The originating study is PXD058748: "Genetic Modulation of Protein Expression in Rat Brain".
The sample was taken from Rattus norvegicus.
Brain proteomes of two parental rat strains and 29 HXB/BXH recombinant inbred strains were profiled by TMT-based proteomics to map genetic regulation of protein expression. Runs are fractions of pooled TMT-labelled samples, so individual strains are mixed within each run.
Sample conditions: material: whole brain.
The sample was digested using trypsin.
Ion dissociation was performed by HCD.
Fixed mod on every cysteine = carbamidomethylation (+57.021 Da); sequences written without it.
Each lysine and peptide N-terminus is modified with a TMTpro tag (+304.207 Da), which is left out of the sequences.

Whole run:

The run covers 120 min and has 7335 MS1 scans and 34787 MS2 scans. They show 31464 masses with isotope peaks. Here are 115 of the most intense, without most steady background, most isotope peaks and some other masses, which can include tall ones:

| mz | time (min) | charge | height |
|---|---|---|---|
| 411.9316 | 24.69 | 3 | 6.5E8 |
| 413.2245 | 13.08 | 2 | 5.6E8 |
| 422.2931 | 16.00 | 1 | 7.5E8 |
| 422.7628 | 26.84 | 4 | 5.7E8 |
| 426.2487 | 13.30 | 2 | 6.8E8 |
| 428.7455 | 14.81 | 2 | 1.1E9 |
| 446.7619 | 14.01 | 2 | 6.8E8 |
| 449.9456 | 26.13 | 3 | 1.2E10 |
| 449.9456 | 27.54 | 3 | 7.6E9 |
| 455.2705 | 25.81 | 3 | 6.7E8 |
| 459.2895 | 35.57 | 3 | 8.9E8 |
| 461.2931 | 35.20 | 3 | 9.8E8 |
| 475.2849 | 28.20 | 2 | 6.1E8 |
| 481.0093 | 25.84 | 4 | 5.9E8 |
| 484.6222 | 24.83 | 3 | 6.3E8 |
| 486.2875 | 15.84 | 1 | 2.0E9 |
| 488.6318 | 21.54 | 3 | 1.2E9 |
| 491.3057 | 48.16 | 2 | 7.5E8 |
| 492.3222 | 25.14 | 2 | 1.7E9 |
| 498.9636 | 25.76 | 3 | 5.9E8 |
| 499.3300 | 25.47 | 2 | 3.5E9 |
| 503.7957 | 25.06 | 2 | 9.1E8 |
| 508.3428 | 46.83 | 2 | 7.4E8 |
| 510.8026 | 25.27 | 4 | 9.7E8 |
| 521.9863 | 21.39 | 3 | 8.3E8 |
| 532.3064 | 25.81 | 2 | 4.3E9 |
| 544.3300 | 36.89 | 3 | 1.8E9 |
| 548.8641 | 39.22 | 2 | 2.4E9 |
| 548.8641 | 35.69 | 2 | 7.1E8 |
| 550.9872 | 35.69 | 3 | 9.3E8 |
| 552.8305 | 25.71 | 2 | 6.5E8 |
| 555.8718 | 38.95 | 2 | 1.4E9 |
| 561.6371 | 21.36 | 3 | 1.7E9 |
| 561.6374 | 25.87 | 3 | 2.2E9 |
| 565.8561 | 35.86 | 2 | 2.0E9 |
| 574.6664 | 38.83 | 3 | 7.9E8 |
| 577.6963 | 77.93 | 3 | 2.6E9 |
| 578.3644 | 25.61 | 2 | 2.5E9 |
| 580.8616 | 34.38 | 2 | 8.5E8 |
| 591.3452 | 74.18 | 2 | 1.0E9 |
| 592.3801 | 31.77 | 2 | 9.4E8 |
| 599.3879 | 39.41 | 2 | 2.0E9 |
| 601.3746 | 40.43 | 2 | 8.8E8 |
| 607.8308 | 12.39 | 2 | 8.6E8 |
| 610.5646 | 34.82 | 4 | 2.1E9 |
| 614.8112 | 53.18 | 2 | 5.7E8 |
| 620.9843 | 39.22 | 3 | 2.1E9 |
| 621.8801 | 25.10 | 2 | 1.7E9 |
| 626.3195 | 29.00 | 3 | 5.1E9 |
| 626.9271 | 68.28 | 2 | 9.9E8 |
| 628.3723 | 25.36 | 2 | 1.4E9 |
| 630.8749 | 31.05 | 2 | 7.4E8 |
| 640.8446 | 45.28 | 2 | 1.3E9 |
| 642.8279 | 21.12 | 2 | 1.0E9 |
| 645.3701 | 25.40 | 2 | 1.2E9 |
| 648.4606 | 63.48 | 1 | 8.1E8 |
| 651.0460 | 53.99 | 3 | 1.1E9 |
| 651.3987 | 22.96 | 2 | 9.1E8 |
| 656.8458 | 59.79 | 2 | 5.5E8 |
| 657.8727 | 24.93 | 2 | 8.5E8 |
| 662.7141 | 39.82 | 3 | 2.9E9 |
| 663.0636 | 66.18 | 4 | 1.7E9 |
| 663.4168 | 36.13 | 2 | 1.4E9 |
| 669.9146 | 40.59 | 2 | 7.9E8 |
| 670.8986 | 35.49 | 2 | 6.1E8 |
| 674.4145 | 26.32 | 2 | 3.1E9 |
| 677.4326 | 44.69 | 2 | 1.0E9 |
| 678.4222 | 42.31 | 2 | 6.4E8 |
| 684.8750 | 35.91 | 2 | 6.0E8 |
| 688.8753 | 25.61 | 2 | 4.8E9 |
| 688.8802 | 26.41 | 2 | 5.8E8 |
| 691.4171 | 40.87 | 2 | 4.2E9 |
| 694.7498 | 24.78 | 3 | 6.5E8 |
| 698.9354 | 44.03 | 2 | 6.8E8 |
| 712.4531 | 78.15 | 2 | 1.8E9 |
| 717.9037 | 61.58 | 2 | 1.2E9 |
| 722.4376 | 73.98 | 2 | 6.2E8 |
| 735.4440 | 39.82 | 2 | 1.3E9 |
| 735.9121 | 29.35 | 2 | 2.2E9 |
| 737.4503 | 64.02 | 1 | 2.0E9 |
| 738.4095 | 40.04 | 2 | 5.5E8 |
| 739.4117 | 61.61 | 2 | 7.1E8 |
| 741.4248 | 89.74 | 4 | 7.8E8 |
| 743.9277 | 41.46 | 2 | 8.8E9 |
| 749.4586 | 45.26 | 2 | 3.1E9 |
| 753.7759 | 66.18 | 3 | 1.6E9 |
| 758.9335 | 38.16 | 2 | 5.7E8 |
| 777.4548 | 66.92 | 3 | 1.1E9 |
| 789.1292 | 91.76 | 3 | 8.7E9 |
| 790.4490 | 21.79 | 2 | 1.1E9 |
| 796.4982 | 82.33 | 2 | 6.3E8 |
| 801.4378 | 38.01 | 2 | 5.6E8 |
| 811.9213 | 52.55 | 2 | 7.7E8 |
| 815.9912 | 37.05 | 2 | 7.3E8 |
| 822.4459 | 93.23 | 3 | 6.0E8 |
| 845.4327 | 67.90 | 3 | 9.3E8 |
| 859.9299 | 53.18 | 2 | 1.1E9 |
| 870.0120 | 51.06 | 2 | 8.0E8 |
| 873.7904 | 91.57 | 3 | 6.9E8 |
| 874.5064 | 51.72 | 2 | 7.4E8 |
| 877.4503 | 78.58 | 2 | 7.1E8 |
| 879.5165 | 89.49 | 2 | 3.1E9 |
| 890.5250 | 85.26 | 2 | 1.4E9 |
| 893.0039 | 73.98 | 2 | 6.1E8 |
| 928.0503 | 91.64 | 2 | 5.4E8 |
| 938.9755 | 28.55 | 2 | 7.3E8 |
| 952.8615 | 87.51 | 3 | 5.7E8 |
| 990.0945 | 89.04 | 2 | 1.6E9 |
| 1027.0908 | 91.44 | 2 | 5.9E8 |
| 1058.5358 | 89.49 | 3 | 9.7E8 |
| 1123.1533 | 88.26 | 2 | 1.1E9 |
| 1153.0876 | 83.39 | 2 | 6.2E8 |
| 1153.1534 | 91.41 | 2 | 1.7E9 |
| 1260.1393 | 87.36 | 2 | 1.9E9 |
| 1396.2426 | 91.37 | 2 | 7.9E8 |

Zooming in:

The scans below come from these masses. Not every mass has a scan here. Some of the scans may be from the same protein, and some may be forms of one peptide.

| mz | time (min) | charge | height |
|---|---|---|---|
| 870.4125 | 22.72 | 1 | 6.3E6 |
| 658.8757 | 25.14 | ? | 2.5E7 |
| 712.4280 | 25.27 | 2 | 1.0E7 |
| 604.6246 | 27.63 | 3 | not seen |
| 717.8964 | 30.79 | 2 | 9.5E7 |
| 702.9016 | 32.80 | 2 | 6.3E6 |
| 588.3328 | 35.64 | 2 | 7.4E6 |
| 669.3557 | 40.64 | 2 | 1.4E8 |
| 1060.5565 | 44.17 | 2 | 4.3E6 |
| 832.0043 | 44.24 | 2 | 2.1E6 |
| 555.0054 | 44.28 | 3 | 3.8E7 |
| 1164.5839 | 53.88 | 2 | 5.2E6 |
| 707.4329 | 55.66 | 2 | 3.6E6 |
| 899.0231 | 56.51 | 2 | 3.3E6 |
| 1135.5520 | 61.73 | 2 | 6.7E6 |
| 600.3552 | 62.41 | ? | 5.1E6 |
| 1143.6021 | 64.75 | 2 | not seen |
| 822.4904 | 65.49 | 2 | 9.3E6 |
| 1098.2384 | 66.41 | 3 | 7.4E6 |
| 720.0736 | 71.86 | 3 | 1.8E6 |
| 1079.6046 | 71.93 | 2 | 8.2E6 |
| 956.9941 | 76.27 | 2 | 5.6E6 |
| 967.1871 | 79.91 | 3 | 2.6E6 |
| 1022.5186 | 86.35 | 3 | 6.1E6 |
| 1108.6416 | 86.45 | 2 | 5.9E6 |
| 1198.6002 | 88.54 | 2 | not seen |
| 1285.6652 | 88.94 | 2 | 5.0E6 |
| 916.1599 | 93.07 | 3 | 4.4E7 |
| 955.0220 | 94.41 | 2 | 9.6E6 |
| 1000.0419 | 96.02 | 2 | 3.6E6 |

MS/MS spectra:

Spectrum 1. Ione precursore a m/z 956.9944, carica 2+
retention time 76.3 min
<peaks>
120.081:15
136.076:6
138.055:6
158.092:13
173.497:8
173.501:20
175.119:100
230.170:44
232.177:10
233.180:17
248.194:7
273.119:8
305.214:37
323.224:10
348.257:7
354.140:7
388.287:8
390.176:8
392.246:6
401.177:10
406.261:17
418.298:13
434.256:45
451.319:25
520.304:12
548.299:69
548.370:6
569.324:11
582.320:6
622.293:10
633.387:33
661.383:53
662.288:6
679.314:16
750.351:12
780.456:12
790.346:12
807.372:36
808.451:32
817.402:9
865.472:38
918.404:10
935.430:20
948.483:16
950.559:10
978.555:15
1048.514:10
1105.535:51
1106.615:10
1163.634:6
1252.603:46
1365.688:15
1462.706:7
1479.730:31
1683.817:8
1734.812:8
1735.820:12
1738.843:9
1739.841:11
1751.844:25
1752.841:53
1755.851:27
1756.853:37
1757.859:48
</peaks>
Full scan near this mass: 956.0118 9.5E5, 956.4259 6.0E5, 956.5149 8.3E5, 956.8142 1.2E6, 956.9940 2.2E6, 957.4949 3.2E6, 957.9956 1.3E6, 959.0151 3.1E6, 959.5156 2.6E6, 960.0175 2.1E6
Top candidate: ENLFGLQGAGGFQDR (very high, 99%)
What each peak is:
imm F	120.081
y1-17	158.092
y1	175.119
y2-17	273.119
whole tag	305.214
internal-GGFQ	390.176
y3-17	401.177
a1	406.261
b1	434.256
a2	520.304
b2	548.299
y5	622.293
a3	633.387
b3	661.383
y6-17	662.288
y6	679.314
y7	750.351
a4	780.456
y8-17	790.346
y8	807.372
b4	808.451
b5	865.472
y9-17	918.404
y9	935.430
parent-17^2	948.483
a6	950.559
b6	978.555
y10	1048.514
y11	1105.535
b7	1106.615
b8	1163.634
y12	1252.603
y13	1365.688
y14-17	1462.706
y14	1479.730

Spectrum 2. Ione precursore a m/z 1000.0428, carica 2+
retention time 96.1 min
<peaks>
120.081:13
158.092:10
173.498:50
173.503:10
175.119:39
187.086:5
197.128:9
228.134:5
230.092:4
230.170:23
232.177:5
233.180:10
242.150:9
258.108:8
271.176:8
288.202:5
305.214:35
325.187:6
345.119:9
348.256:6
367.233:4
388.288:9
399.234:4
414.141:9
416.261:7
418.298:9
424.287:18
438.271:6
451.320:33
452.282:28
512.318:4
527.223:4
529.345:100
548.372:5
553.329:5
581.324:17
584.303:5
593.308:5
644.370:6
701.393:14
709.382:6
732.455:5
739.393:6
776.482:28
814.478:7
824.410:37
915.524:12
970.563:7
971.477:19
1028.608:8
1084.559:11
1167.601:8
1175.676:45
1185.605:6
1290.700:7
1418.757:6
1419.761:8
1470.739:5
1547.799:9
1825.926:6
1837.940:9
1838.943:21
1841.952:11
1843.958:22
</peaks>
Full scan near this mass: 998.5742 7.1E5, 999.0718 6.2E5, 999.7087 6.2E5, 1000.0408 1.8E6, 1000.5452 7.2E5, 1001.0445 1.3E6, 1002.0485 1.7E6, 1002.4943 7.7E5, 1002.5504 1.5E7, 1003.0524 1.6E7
Top candidate: FEQDFLTIGDLQLR (very high, 99%)
What each peak is:
imm F	120.081
y1-17	158.092
y1	175.119
internal-LQ	242.150
internal-EQ	258.108
y2-17	271.176
y2	288.202
whole tag	305.214
y3-17	399.234
y3	416.261
a1	424.287
b1	452.282
y4-17	512.318
y4	529.345
a2	553.329
b2	581.324
y5	644.370
y6	701.393
b3	709.382
y7	814.478
b4	824.410
y8	915.524
b5	971.477
y9	1028.608
b6	1084.559
b7-18	1167.601
y10	1175.676
b7	1185.605
y11	1290.700
y12	1418.757
y12 isotope	1419.761
b10	1470.739
y13	1547.799

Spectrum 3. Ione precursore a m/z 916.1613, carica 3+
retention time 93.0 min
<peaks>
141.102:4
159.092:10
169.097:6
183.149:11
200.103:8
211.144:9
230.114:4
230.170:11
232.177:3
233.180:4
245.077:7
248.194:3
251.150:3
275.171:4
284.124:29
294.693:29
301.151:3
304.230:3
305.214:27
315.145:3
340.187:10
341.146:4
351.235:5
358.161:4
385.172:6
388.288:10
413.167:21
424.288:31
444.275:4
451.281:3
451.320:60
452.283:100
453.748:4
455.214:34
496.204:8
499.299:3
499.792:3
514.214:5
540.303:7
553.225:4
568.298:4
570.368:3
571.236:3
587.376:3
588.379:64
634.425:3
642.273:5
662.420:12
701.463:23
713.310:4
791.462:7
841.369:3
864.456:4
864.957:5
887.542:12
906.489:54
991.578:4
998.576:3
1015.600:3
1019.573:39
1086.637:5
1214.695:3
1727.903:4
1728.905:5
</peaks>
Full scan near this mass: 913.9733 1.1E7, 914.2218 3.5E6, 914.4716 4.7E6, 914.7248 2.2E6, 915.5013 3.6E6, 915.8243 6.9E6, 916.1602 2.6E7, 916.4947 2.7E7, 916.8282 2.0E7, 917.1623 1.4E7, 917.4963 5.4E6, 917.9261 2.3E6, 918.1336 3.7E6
Top candidate: FPLEDIPADETGAAQWLHK (very high, 99%)
What each peak is:
internal-PA-28	141.102
imm W	159.092
internal-PA	169.097
internal-PL-28	183.149
internal-AQ	200.103
internal-PL	211.144
internal-TGA	230.114
internal-ED	245.077
internal-LH	251.150
internal-PAD	284.124
y2^2	294.693
internal-TGAA	301.151
whole tag	305.214
internal-QW	315.145
internal-PLE	340.187
y3^2	351.235
internal-LED	358.161
internal-PADE	413.167
a1	424.288
y4^2	444.275
y1	451.320
b1	452.283
internal-PLED	455.214
y5-17^2	499.792
internal-PADET	514.214
internal-PLEDI	568.298
y2-18	570.368
internal-PADETG	571.236
y2	588.379
a3	634.425
b3	662.420
y3	701.463
b4	791.462
y13^2	864.456
y13^2 isotope	864.957
y4	887.542
b5	906.489
a6	991.578
y5-17	998.576
y5	1015.600
b6	1019.573
y6	1086.637
y8	1214.695
y13	1727.903
y13 isotope	1728.905

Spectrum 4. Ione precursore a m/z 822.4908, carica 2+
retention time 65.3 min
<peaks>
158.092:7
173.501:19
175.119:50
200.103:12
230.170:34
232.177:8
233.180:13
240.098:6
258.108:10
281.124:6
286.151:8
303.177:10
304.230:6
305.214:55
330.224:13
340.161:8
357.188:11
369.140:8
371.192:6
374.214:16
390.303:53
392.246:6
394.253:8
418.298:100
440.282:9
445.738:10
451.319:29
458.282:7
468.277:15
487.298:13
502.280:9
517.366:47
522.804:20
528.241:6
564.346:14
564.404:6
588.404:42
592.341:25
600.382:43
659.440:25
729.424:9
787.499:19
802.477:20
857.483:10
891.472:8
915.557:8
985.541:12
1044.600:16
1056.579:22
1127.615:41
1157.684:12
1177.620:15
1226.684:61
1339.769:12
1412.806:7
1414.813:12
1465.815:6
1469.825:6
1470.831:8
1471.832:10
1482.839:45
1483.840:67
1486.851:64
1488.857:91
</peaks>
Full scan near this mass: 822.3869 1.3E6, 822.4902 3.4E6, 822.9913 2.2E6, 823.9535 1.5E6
Top candidate: IVAAQQELLAQR (very high, 99%)
What each peak is:
y1-17	158.092
y1	175.119
internal-AQ	200.103
internal-QE-18	240.098
internal-QE	258.108
y2-17	286.151
y2	303.177
whole tag	305.214
y3-17	357.188
internal-QEL	371.192
y3	374.214
a1	390.303
b1	418.298
y4	487.298
b2	517.366
b3	588.404
y5	600.382
b4	659.440
y6	729.424
b5	787.499
y7	857.483
b6	915.557
y8	985.541
b7	1044.600
y9	1056.579
y10	1127.615
b8	1157.684
y11	1226.684

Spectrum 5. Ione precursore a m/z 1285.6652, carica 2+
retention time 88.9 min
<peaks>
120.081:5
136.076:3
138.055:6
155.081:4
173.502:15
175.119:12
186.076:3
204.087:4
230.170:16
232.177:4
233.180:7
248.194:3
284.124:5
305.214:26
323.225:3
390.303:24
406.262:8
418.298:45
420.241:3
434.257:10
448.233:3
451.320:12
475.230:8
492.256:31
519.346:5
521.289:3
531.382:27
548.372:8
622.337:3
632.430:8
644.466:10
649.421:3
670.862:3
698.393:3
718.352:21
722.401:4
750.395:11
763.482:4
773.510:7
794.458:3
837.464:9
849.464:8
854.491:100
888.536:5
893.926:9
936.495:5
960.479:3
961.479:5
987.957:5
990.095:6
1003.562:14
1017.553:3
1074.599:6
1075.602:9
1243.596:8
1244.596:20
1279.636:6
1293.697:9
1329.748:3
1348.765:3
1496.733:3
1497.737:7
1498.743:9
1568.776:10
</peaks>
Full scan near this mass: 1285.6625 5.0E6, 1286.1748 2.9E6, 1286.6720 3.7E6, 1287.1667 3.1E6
Top candidate: ILLEDDAPGVPGEIEPEPGYR (very high, 99%)
What each peak is:
imm Y	136.076
y1	175.119
internal-DAP	284.124
whole tag	305.214
a1	390.303
b1	418.298
y4-17	475.230
y4	492.256
b2	531.382
b3	644.466
y6	718.352
b4	773.510
b5	888.536
y8	960.479
b6	1003.562
b7	1074.599
y11	1243.596
y14	1496.733

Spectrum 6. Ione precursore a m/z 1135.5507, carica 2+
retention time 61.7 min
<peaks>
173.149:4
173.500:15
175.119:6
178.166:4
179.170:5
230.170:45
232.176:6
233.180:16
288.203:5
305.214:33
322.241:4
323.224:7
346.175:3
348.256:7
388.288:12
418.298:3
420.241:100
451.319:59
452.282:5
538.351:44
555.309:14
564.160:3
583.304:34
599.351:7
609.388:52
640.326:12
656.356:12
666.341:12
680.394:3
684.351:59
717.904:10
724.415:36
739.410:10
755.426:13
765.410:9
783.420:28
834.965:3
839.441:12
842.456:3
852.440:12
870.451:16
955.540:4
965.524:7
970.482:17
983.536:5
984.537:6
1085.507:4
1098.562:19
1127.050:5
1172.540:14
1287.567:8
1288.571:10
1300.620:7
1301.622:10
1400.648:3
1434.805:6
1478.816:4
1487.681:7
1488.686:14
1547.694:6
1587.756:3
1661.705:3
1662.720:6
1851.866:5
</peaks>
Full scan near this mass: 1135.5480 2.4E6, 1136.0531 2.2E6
Top candidate: DYTVSLDSDMDDASK (very high, 99%)
What each peak is:
whole tag	305.214
b1	420.241
y1	451.319
y2	538.351
a2	555.309
b2	583.304
y3	609.388
a3	656.356
b3-18	666.341
b3	684.351
y4	724.415
a4	755.426
b4-18	765.410
b4	783.420
y5	839.441
a5	842.456
b5-18	852.440
b5	870.451
a6	955.540
b6-18	965.524
y6	970.482
b6	983.536
b6 isotope	984.537
y7	1085.507
b7	1098.562
y8	1172.540
y9	1287.567
y9 isotope	1288.571
b9	1300.620
b9 isotope	1301.622
y10	1400.648
y11	1487.681
b12	1661.705

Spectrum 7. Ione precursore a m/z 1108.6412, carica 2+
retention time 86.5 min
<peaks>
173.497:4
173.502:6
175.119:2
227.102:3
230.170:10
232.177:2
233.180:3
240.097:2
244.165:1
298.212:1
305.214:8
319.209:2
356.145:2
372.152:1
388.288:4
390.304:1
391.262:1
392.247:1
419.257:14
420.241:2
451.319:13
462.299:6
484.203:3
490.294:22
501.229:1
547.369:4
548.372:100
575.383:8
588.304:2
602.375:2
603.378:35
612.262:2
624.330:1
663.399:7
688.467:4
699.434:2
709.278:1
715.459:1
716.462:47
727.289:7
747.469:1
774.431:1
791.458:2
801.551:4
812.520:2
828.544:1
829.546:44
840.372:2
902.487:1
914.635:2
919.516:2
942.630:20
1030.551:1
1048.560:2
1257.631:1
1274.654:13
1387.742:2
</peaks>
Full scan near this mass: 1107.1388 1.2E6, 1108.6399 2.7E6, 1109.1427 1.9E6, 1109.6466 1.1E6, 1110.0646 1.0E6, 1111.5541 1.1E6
Top candidate: NALLLLPEEQQDPK (very high, 99%)
What each peak is:
internal-PE	227.102
internal-ALL	298.212
whole tag	305.214
internal-PEE	356.145
internal-QQD	372.152
a1	391.262
b1	419.257
y1	451.319
a2	462.299
internal-PEEQ	484.203
b2	490.294
y2	548.372
a3	575.383
b3	603.378
internal-PEEQQ	612.262
y3	663.399
a4	688.467
b4-17	699.434
b4	716.462
internal-PEEQQD	727.289
y4-17	774.431
y4	791.458
a5	801.551
b5-17	812.520
b5	829.546
y5-17	902.487
a6	914.635
y5	919.516
b6	942.630
y6-18	1030.551
y6	1048.560
y8-17	1257.631
y8	1274.654
y9	1387.742

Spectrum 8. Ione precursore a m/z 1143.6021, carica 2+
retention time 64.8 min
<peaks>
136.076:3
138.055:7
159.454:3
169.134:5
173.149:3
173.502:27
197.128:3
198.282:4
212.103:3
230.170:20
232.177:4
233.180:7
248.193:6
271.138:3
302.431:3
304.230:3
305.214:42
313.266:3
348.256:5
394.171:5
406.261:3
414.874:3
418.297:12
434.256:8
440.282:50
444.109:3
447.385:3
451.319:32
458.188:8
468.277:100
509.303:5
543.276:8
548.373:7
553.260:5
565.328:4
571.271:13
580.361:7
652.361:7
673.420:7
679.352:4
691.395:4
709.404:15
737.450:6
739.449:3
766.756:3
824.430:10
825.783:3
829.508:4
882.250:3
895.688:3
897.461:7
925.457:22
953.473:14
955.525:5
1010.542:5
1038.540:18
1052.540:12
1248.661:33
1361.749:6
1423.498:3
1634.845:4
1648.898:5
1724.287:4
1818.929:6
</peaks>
Top candidate: YPSGSELPVVEDEEK (very high, 99%)
What each peak is:
imm Y	136.076
internal-PV-28	169.134
internal-PV	197.128
whole tag	305.214
a1	440.282
y1	451.319
internal-PSGSE	458.188
b1	468.277
b2	565.328
internal-PSGSEL	571.271
y2	580.361
b3	652.361
y3-18	691.395
y3	709.404
y4	824.430
a6	897.461
b6	925.457
y5	953.473
a7	1010.542
b7	1038.540
y6	1052.540
y8	1248.661
y9	1361.749
y12	1634.845
y14	1818.929

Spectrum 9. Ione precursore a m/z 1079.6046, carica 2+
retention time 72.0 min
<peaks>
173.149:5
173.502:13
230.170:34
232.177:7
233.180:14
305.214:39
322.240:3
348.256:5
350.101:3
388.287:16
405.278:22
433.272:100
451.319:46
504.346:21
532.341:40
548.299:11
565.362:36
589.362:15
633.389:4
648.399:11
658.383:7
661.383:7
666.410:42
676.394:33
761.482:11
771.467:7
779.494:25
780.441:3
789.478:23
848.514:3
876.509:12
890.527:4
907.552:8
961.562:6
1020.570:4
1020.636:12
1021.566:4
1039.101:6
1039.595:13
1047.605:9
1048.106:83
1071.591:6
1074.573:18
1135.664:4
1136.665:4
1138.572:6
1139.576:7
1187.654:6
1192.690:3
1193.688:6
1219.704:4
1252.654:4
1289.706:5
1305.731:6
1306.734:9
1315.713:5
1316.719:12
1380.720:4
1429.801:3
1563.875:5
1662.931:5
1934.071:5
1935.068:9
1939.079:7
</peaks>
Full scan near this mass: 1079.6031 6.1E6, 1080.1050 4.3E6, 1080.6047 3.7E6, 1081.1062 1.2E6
Top candidate: QVGSISM[Oxidation]DLQLTNK (very high, 99%)
What each peak is:
whole tag	305.214
internal-SM[Oxidation]D	350.101
a1	405.278
b1	433.272
y1	451.319
a2	504.346
b2	532.341
y2	565.362
b3	589.362
y3-18	648.399
b4-18	658.383
y3	666.410
b4	676.394
y4-18	761.482
b5-18	771.467
y4	779.494
b5	789.478
a6	848.514
b6	876.509
y5-17	890.527
y5	907.552
y6	1020.636
parent-64^2	1047.605
b8-64	1074.573
y7	1135.664
y7 isotope	1136.665
b8	1138.572
b8 isotope	1139.576
b9-64	1187.654
y9-64	1305.731
y9-64 isotope	1306.734
b10-64	1315.713

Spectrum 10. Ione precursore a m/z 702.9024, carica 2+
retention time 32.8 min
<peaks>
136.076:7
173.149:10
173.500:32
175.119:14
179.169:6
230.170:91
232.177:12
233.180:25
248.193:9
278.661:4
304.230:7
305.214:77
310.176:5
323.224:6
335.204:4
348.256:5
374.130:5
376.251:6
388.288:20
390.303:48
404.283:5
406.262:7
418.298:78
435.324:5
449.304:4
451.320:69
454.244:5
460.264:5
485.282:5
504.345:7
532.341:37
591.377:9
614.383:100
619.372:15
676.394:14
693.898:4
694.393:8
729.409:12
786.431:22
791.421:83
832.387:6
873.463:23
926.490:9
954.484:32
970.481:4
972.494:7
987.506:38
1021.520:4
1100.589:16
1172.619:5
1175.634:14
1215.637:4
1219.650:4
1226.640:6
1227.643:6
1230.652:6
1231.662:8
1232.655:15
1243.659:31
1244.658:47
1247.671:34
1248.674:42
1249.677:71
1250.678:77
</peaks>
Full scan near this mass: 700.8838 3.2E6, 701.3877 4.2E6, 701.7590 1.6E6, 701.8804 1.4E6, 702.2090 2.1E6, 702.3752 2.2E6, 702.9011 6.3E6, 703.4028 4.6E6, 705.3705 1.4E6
Top candidate: LNSGDYK (very high, 99%)
What each peak is:
imm Y	136.076
whole tag	305.214
internal-NSGD	374.130
a1	390.303
b1	418.298
y1	451.320
a2	504.345
b2	532.341
a3	591.377
y2	614.383
b3	619.372
b4	676.394
parent-18^2	693.898
parent-17^2	694.393
y3	729.409
y4	786.431
b5	791.421
y5	873.463
a6	926.490
b6	954.484
y6-17	970.481
y6	987.506

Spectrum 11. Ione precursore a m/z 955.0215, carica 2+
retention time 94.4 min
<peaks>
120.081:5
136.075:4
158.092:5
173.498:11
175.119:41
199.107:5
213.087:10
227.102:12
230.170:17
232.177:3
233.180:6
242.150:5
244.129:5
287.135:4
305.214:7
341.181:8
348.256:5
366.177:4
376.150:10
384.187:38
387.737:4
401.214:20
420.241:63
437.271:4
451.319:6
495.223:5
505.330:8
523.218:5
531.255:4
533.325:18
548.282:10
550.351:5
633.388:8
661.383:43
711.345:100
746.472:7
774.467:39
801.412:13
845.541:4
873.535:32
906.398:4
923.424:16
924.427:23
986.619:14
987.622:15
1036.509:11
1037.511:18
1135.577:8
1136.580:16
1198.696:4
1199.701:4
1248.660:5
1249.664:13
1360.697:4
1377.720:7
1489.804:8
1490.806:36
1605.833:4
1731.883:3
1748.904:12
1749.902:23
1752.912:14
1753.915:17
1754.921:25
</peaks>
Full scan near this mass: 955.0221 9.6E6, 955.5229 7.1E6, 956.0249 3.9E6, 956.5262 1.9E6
Top candidate: DLQLVLPDYFPER (very high, 99%)
What each peak is:
imm F	120.081
imm Y	136.075
y1-17	158.092
y1	175.119
internal-PE-28	199.107
internal-PD	213.087
internal-PE	227.102
internal-LQ	242.150
y2-17	287.135
whole tag	305.214
internal-PDY	376.150
y3-17	384.187
y3	401.214
b1	420.241
a2	505.330
internal-PDYF	523.218
y4-17	531.255
b2	533.325
y4	548.282
a3	633.388
b3	661.383
y5	711.345
a4	746.472
b4	774.467
a5	845.541
b5	873.535
y7-17	906.398
y7	923.424
b6	986.619
b6 isotope	987.622
y8	1036.509
y9	1135.577
b8	1198.696
b8 isotope	1199.701
y10	1248.660
y12	1489.804
b10-18	1490.806

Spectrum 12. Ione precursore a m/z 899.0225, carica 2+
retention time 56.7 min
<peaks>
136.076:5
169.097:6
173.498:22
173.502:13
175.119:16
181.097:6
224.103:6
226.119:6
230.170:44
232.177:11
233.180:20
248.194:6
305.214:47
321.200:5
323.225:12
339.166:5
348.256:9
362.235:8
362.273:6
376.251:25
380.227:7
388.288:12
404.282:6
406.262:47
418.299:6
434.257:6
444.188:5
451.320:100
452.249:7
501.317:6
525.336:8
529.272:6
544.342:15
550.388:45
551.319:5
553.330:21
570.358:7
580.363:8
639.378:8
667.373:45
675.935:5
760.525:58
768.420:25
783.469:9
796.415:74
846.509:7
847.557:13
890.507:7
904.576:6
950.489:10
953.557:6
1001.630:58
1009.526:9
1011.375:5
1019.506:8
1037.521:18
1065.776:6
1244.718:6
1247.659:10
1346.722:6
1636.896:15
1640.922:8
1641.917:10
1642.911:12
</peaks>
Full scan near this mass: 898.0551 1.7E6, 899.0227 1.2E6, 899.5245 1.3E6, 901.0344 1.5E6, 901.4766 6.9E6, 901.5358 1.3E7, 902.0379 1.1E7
Top candidate: TFNEPGSPIVK (very high, 99%)
What each peak is:
whole tag	305.214
internal-PGSP	339.166
b1	406.262
y1	451.320
internal-PGSPI	452.249
y7^2	501.317
a2	525.336
y2	550.388
internal-PGSPIV	551.319
b2	553.330
a3	639.378
b3	667.373
y4	760.525
a4	768.420
b4	796.415
y5	847.557
parent-17^2	890.507
y6	904.576
b6	950.489
y7	1001.630
a7	1009.526
b7-18	1019.506
b7	1037.521
y9	1244.718
b9	1247.659
b10	1346.722

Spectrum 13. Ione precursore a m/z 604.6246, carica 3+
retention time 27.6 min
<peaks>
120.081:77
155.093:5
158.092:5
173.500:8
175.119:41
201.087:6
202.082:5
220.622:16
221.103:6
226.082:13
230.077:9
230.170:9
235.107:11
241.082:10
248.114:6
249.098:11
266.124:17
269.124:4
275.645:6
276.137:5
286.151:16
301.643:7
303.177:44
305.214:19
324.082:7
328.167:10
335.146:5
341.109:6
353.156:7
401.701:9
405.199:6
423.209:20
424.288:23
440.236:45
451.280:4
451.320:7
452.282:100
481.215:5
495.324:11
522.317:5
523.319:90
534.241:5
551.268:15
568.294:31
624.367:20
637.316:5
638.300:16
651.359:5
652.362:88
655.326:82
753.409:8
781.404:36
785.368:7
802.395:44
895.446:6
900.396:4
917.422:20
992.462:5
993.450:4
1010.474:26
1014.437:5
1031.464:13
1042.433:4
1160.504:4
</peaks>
Top candidate: FAEENDFSQHQR (very high, 99%)
What each peak is:
imm F	120.081
y1-17	158.092
y1	175.119
internal-AE	201.087
internal-ND-28	202.082
y3^2	220.622
internal-ND	230.077
internal-FS	235.107
internal-QH	266.124
y4-17^2	276.137
y2-17	286.151
y2	303.177
whole tag	305.214
y5^2	328.167
internal-SQH-18	335.146
internal-SQH	353.156
y6^2	401.701
y3-17	423.209
a1	424.288
y3	440.236
b1	452.282
internal-SQHQ	481.215
a2	495.324
b2	523.319
y4-17	551.268
y4	568.294
a3	624.367
y5-18	637.316
y5-17	638.300
b3	652.362
y5	655.326
a4	753.409
b4	781.404
y6-17	785.368
y6	802.395
b5	895.446
y7-17	900.396
y7	917.422
b6-18	992.462
b6-17	993.450
b6	1010.474
y8-17	1014.437
y8	1031.464
y9	1160.504

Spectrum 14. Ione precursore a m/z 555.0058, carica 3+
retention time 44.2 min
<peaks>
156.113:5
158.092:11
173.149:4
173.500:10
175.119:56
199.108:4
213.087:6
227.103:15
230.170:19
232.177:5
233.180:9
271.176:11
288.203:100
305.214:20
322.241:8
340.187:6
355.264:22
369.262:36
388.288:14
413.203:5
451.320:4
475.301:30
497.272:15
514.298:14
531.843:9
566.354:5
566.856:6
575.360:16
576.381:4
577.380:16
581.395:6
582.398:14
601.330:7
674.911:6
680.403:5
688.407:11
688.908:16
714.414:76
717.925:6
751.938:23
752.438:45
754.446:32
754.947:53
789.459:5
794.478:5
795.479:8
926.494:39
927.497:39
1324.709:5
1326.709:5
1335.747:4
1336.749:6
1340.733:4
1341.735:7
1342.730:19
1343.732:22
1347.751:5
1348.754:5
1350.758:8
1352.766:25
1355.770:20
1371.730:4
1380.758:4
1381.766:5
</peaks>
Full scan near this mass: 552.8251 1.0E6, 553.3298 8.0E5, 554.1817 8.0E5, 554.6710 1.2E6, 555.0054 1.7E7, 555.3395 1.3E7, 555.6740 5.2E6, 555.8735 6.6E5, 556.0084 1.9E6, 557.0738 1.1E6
Top candidate: KPDLSPELR (very high, 99%)
What each peak is:
y1-17	158.092
y1	175.119
internal-PE-28	199.108
internal-PD	213.087
internal-PE	227.103
y2-17	271.176
y2	288.203
whole tag	305.214
internal-PEL	340.187
b1^2	369.262
internal-PDLS	413.203
b3^2	475.301
y4-17	497.272
y4	514.298
b4^2	531.843
b5-18^2	566.354
b5-18^2 isotope	566.856
b5^2	575.360
y5	601.330
b7^2	688.407
b7^2 isotope	688.908
y6	714.414
y8	926.494
y8 isotope	927.497

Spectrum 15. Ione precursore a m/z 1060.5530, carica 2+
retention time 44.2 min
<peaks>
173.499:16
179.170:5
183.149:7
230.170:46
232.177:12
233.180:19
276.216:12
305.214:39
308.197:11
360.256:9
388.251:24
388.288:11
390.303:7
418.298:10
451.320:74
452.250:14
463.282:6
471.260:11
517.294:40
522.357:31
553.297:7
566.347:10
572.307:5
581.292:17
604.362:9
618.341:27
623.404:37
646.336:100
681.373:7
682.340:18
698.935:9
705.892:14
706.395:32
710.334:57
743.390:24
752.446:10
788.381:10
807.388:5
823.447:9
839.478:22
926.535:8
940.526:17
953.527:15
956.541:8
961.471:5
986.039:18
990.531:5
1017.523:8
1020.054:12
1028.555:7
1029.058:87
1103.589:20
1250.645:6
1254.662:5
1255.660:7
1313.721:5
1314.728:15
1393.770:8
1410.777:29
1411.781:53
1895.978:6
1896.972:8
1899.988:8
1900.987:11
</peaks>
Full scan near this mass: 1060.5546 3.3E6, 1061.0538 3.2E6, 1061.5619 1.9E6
Top candidate: M[Oxidation]EEPPIYTSETAK (very high, 99%)
What each peak is:
whole tag	305.214
internal-PPI	308.197
y1	451.320
b1	452.250
internal-PPIY	471.260
b2-64	517.294
y2	522.357
a2	553.297
internal-PPIYT	572.307
b2	581.292
y3	623.404
b3-64	646.336
a3	682.340
y10^2	705.892
b3	710.334
b4-64	743.390
y4	752.446
b4	807.388
y5	839.478
y6	940.526
b6-64	953.527
b6	1017.523
parent-64^2	1028.555
y7	1103.589
y9	1313.721
y10	1410.777

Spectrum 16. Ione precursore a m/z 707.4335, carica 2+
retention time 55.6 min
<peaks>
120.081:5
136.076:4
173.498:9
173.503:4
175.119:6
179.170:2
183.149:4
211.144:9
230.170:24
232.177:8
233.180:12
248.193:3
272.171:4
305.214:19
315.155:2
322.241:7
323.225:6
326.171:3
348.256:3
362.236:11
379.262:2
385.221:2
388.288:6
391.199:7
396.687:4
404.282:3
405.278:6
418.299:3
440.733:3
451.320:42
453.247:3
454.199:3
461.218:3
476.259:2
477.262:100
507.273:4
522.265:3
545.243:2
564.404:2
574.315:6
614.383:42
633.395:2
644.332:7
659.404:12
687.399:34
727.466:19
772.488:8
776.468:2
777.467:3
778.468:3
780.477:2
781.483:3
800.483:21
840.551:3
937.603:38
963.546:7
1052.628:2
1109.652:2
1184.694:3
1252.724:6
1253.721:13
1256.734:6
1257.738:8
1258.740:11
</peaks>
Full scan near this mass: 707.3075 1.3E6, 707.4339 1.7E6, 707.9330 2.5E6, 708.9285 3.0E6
Top candidate: GDPLIYK (very high, 99%)
What each peak is:
imm Y	136.076
internal-PL-28	183.149
internal-PL	211.144
whole tag	305.214
internal-DPL	326.171
b1	362.236
y1	451.320
b2	477.262
b3	574.315
y2	614.383
a4	659.404
b4	687.399
y3	727.466
a5	772.488
b5	800.483
y4	840.551
y5	937.603
b6	963.546
y6	1052.628

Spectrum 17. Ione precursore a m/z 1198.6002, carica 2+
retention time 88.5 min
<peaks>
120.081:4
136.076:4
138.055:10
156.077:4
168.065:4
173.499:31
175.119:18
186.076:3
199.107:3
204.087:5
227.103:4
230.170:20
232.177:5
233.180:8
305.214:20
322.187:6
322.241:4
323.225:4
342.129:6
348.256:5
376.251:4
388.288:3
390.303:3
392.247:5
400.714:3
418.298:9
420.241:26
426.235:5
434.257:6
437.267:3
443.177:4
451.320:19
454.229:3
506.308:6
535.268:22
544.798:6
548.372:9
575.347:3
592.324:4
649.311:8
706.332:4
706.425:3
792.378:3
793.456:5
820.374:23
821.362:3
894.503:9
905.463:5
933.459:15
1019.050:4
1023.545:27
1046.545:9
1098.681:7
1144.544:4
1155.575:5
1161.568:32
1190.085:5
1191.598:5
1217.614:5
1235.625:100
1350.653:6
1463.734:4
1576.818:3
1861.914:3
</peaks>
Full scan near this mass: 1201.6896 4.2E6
Top candidate: DDNGNILDPDETSTVALFR (very high, 99%)
What each peak is:
imm F	120.081
y1	175.119
whole tag	305.214
y2	322.187
internal-PDE	342.129
a1	392.247
b1	420.241
internal-PDET	443.177
y4	506.308
b2	535.268
b3	649.311
b4	706.332
y6	706.425
a5	792.378
y7	793.456
b5	820.374
y8	894.503
a6	905.463
b6	933.459
y9	1023.545
b7	1046.545
b8-17	1144.544
b8	1161.568
parent-17^2	1190.085
y11-18	1217.614
y11	1235.625
y12	1350.653
y13	1463.734
y14	1576.818
y17	1861.914

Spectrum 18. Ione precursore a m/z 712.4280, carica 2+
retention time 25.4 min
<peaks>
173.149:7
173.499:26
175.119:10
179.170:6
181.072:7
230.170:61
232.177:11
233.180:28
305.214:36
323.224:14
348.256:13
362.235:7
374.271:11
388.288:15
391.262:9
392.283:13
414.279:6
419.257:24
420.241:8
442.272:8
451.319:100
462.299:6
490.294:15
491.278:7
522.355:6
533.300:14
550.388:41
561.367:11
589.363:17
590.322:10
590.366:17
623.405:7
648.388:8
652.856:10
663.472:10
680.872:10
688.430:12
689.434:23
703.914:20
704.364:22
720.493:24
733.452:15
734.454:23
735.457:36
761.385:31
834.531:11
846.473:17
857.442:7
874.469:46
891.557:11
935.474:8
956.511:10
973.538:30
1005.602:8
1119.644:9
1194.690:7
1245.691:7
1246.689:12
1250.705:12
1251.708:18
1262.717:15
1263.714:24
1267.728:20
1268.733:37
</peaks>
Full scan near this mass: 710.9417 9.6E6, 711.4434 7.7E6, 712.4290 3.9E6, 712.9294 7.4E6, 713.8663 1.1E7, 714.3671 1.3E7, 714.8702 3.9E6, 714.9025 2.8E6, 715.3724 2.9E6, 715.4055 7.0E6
Top candidate: NNGNGLVK (very high, 99%)
What each peak is:
whole tag	305.214
a1	391.262
b1	419.257
y1	451.319
b2	533.300
y2	550.388
b3	590.322
y3	663.472
parent-17^2	703.914
b4	704.364
y4	720.493
b5	761.385
y5	834.531
a6	846.473
b6-17	857.442
b6	874.469
y6	891.557
b7-17	956.511
b7	973.538
y7	1005.602

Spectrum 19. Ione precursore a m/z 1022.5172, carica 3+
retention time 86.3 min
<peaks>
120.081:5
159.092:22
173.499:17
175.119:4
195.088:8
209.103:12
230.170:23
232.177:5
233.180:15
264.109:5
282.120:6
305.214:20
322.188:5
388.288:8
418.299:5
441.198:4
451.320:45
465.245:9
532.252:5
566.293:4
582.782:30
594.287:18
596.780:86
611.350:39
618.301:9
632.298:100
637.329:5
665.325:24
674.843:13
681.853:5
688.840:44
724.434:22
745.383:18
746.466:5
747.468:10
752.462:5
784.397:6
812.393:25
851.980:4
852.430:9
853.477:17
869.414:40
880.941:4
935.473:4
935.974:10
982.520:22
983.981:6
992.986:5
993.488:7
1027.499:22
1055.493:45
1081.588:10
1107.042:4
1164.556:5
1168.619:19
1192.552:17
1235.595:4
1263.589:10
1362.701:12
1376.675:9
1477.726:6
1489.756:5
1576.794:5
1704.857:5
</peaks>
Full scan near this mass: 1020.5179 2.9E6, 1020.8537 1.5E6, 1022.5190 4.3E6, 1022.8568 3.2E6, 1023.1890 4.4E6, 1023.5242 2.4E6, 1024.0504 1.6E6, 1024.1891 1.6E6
Top candidate: CEAFGWHAIIVDGHSVEELCK (very high, 99%)
What each peak is:
imm F	120.081
imm W	159.092
internal-GH	195.088
internal-HA	209.103
internal-GHS-18	264.109
internal-GHS	282.120
whole tag	305.214
internal-HAI	322.188
y1	451.320
b1	465.245
a2	566.293
b2	594.287
b7^2	596.780
y2	611.350
b8^2	632.298
a3	637.329
b3	665.325
y9^2	681.853
b9^2	688.840
y3	724.434
b10^2	745.383
a4	784.397
b4	812.393
b12^2	852.430
y4	853.477
b5	869.414
b13^2	880.941
y5	982.520
b15-18^2	983.981
b15^2	992.986
b15^2 isotope	993.488
a6	1027.499
b6	1055.493
y6	1081.588
b17^2	1107.042
a7	1164.556
y7	1168.619
b7	1192.552
a8	1235.595
b8	1263.589
y9	1362.701
b9	1376.675
y10	1477.726
b10	1489.756
y11	1576.794

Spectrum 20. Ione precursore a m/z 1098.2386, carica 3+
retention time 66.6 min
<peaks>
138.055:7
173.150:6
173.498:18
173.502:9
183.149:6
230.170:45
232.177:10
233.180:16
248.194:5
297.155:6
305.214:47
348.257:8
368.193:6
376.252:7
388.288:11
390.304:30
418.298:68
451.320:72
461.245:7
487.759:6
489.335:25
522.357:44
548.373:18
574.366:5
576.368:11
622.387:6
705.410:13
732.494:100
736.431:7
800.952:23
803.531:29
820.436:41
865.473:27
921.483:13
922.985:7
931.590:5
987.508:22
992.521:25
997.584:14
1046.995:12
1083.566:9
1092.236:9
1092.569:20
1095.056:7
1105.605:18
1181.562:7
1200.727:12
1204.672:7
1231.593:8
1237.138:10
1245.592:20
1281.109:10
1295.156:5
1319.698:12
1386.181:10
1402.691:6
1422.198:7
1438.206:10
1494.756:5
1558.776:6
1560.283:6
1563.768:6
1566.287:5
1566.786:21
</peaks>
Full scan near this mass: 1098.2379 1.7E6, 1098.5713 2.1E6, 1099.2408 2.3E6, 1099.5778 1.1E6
Top candidate: LASEDTALVDEDEERDTPAQAPLAK (very high, 99%)
What each peak is:
internal-PAQ	297.155
whole tag	305.214
internal-PAQA	368.193
a1	390.304
b1	418.298
y1	451.320
b2	489.335
y2	522.357
a3	548.373
b3	576.368
b4	705.410
y4	732.494
y11^2	736.431
y12^2	800.952
y5	803.531
b5	820.436
y13^2	865.473
b6	921.483
y14^2	922.985
y6	931.590
y15^2	987.508
b7	992.521
b16^2	1046.995
parent-18^3	1092.236
parent-17^3	1092.569
b8	1105.605
b19^2	1181.562
y9	1200.727
b9	1204.672
y20^2	1237.138
b20^2	1245.592
b21^2	1281.109
b10	1319.698
b23^2	1386.181
y23^2	1402.691
y24^2	1438.206
b12	1563.768

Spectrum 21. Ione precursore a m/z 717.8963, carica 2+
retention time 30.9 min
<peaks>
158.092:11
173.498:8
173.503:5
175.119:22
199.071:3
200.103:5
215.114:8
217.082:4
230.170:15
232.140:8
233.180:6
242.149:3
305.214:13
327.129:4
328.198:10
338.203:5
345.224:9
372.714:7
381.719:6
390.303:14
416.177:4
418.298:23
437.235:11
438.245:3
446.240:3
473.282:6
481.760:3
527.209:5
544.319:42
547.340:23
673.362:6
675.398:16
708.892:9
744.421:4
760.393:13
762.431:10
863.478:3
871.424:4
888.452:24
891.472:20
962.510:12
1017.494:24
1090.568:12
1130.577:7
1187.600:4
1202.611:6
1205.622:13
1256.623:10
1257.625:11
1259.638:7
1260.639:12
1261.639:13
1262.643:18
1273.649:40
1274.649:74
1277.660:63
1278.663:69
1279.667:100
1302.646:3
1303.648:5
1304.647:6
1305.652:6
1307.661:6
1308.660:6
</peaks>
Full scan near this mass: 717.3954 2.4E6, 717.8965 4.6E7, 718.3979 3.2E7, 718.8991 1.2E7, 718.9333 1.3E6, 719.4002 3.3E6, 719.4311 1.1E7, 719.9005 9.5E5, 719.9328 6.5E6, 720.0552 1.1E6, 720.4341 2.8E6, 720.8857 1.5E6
Top candidate: LEQSEAQLGR (very high, 99%)
What each peak is:
y1-17	158.092
y1	175.119
y2-17	215.114
y2	232.140
whole tag	305.214
y3-17	328.198
y3	345.224
a1	390.303
internal-QSEA	416.177
b1	418.298
y4	473.282
y5	544.319
b2	547.340
y6	673.362
b3	675.398
parent-18^2	708.892
b4-18	744.421
y7	760.393
b4	762.431
a5	863.478
y8-17	871.424
y8	888.452
b5	891.472
b6	962.510
y9	1017.494
b7	1090.568

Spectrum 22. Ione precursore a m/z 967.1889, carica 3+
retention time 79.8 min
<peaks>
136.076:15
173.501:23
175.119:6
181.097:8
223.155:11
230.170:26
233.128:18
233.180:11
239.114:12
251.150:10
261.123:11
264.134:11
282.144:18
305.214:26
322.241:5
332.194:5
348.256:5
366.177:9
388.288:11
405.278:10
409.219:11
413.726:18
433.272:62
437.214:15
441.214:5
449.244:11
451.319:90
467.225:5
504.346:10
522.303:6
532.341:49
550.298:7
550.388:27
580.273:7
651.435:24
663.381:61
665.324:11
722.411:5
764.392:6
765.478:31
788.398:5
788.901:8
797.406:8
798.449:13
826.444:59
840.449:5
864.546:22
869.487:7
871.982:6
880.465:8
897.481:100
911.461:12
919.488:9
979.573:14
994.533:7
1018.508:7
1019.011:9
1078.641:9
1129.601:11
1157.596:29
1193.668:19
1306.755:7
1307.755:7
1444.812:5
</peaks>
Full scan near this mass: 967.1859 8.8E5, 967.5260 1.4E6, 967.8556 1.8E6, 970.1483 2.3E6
Top candidate: QVMYAPYPTTHIDVDVNTVK (very high, 99%)
What each peak is:
imm Y	136.076
internal-HI-28	223.155
internal-PY-28	233.128
internal-TH	239.114
internal-HI	251.150
internal-PY	261.123
whole tag	305.214
internal-HID	366.177
a1	405.278
b1	433.272
internal-PTTH	437.214
y1	451.319
internal-THID	467.225
a2	504.346
b2	532.341
internal-PTTHI	550.298
y2	550.388
y3	651.435
b3	663.381
internal-PTTHID	665.324
y10^2	722.411
y4	765.478
b11-18^2	788.398
b11-18^2 isotope	788.901
b11^2	797.406
a4	798.449
b4	826.444
y5	864.546
a5	869.487
y13^2	871.982
b5	897.481
b13^2	911.461
y6	979.573
b6	994.533
b15^2	1018.508
b15^2 isotope	1019.011
y7	1078.641
a7	1129.601
b7	1157.596
y8	1193.668
y9	1306.755
y9 isotope	1307.755

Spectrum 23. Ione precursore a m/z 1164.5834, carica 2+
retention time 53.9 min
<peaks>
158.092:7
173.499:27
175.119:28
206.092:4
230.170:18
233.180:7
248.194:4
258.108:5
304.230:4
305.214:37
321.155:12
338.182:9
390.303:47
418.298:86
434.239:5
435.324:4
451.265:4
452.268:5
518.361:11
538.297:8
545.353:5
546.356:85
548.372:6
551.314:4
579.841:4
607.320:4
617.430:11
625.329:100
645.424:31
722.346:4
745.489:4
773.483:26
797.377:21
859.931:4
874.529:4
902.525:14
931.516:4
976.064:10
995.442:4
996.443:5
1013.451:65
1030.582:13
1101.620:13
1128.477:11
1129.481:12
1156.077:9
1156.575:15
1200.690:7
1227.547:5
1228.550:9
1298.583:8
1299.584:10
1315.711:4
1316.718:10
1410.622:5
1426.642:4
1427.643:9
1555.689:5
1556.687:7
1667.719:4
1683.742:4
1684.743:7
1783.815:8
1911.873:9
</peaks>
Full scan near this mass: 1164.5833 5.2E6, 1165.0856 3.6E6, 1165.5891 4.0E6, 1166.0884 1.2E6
Top candidate: LQVQEQAVDSEGDSSLYR (very high, 99%)
What each peak is:
y1-17	158.092
y1	175.119
internal-QE	258.108
whole tag	305.214
y2-17	321.155
y2	338.182
a1	390.303
b1	418.298
y3-17	434.239
y3	451.265
a2	518.361
y4	538.297
b2	546.356
y5-18	607.320
a3	617.430
y5	625.329
b3	645.424
y6-18	722.346
a4	745.489
b4	773.483
y7	797.377
a5	874.529
b5	902.525
y9-18	995.442
y9	1013.451
b6	1030.582
b7	1101.620
y10	1128.477
y10 isotope	1129.481
parent-17^2	1156.077
parent-17^2 isotope	1156.575
b8	1200.690
y11	1227.547
y12	1298.583
y12 isotope	1299.584
b9	1315.711
y13	1426.642
y14	1555.689
y14 isotope	1556.687
y15	1683.742
y15 isotope	1684.743

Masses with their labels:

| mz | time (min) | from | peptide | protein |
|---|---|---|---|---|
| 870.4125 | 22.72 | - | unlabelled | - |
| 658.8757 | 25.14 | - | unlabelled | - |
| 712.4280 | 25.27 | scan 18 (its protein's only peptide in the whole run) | NNGNGLVK | Rbm12 (rests on one peptide) |
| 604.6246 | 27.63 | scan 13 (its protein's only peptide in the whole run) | FAEENDFSQHQR | Zfp483 (rests on one peptide) |
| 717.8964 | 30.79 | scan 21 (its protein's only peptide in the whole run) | LEQSEAQLGR | Cops5 (rests on one peptide) |
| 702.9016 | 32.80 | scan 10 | LNSGDYK | Snd1 |
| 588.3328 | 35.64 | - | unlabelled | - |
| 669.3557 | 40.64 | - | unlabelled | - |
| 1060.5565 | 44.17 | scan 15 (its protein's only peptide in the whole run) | M[Oxidation]EEPPIYTSETAK | Cfap36 (rests on one peptide) |
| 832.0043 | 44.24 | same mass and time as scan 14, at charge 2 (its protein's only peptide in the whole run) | KPDLSPELR | Orm1 (rests on one peptide) |
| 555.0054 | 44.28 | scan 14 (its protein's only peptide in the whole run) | KPDLSPELR | Orm1 (rests on one peptide) |
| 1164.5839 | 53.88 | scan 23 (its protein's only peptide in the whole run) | LQVQEQAVDSEGDSSLYR | Tmem175 (rests on one peptide) |
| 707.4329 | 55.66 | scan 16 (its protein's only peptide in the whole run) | GDPLIYK | Ap4m1 (rests on one peptide) |
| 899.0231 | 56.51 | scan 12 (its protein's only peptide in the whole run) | TFNEPGSPIVK | Phip (rests on one peptide) |
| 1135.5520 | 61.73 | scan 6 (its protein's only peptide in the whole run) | DYTVSLDSDMDDASK | Camsap2 (rests on one peptide) |
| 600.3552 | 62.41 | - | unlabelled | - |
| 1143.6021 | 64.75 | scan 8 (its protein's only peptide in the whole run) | YPSGSELPVVEDEEK | Svil (rests on one peptide) |
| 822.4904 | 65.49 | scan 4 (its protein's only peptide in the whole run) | IVAAQQELLAQR | Iqsec1 (rests on one peptide) |
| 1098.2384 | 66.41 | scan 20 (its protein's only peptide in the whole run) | LASEDTALVDEDEERDTPAQAPLAK | Cc2d1b (rests on one peptide) |
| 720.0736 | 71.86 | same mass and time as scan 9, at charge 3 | QVGSISM[Oxidation]DLQLTNK | Ap1b1 |
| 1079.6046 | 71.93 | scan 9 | QVGSISM[Oxidation]DLQLTNK | Ap1b1 |
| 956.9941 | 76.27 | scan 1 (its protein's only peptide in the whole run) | ENLFGLQGAGGFQDR | Txndc15 (rests on one peptide) |
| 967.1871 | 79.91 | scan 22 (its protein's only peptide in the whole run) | QVMYAPYPTTHIDVDVNTVK | C9orf72 (rests on one peptide) |
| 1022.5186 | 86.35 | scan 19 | CEAFGWHAIIVDGHSVEELCK | Tkt |
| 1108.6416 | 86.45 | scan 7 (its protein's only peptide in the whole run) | NALLLLPEEQQDPK | Cnot10 (rests on one peptide) |
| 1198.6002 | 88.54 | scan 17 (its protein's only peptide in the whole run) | DDNGNILDPDETSTVALFR | Dock5 (rests on one peptide) |
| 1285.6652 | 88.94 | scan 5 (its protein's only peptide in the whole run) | ILLEDDAPGVPGEIEPEPGYR | Chromodomain helicase DNA-binding protein 3 short isoform (Q2KML1) (rests on one peptide) |
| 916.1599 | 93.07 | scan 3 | FPLEDIPADETGAAQWLHK | Agpat3 |
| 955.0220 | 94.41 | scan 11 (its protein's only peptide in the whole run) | DLQLVLPDYFPER | Kctd12 (rests on one peptide) |
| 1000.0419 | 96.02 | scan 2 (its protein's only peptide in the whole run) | FEQDFLTIGDLQLR | Pank2 (rests on one peptide) |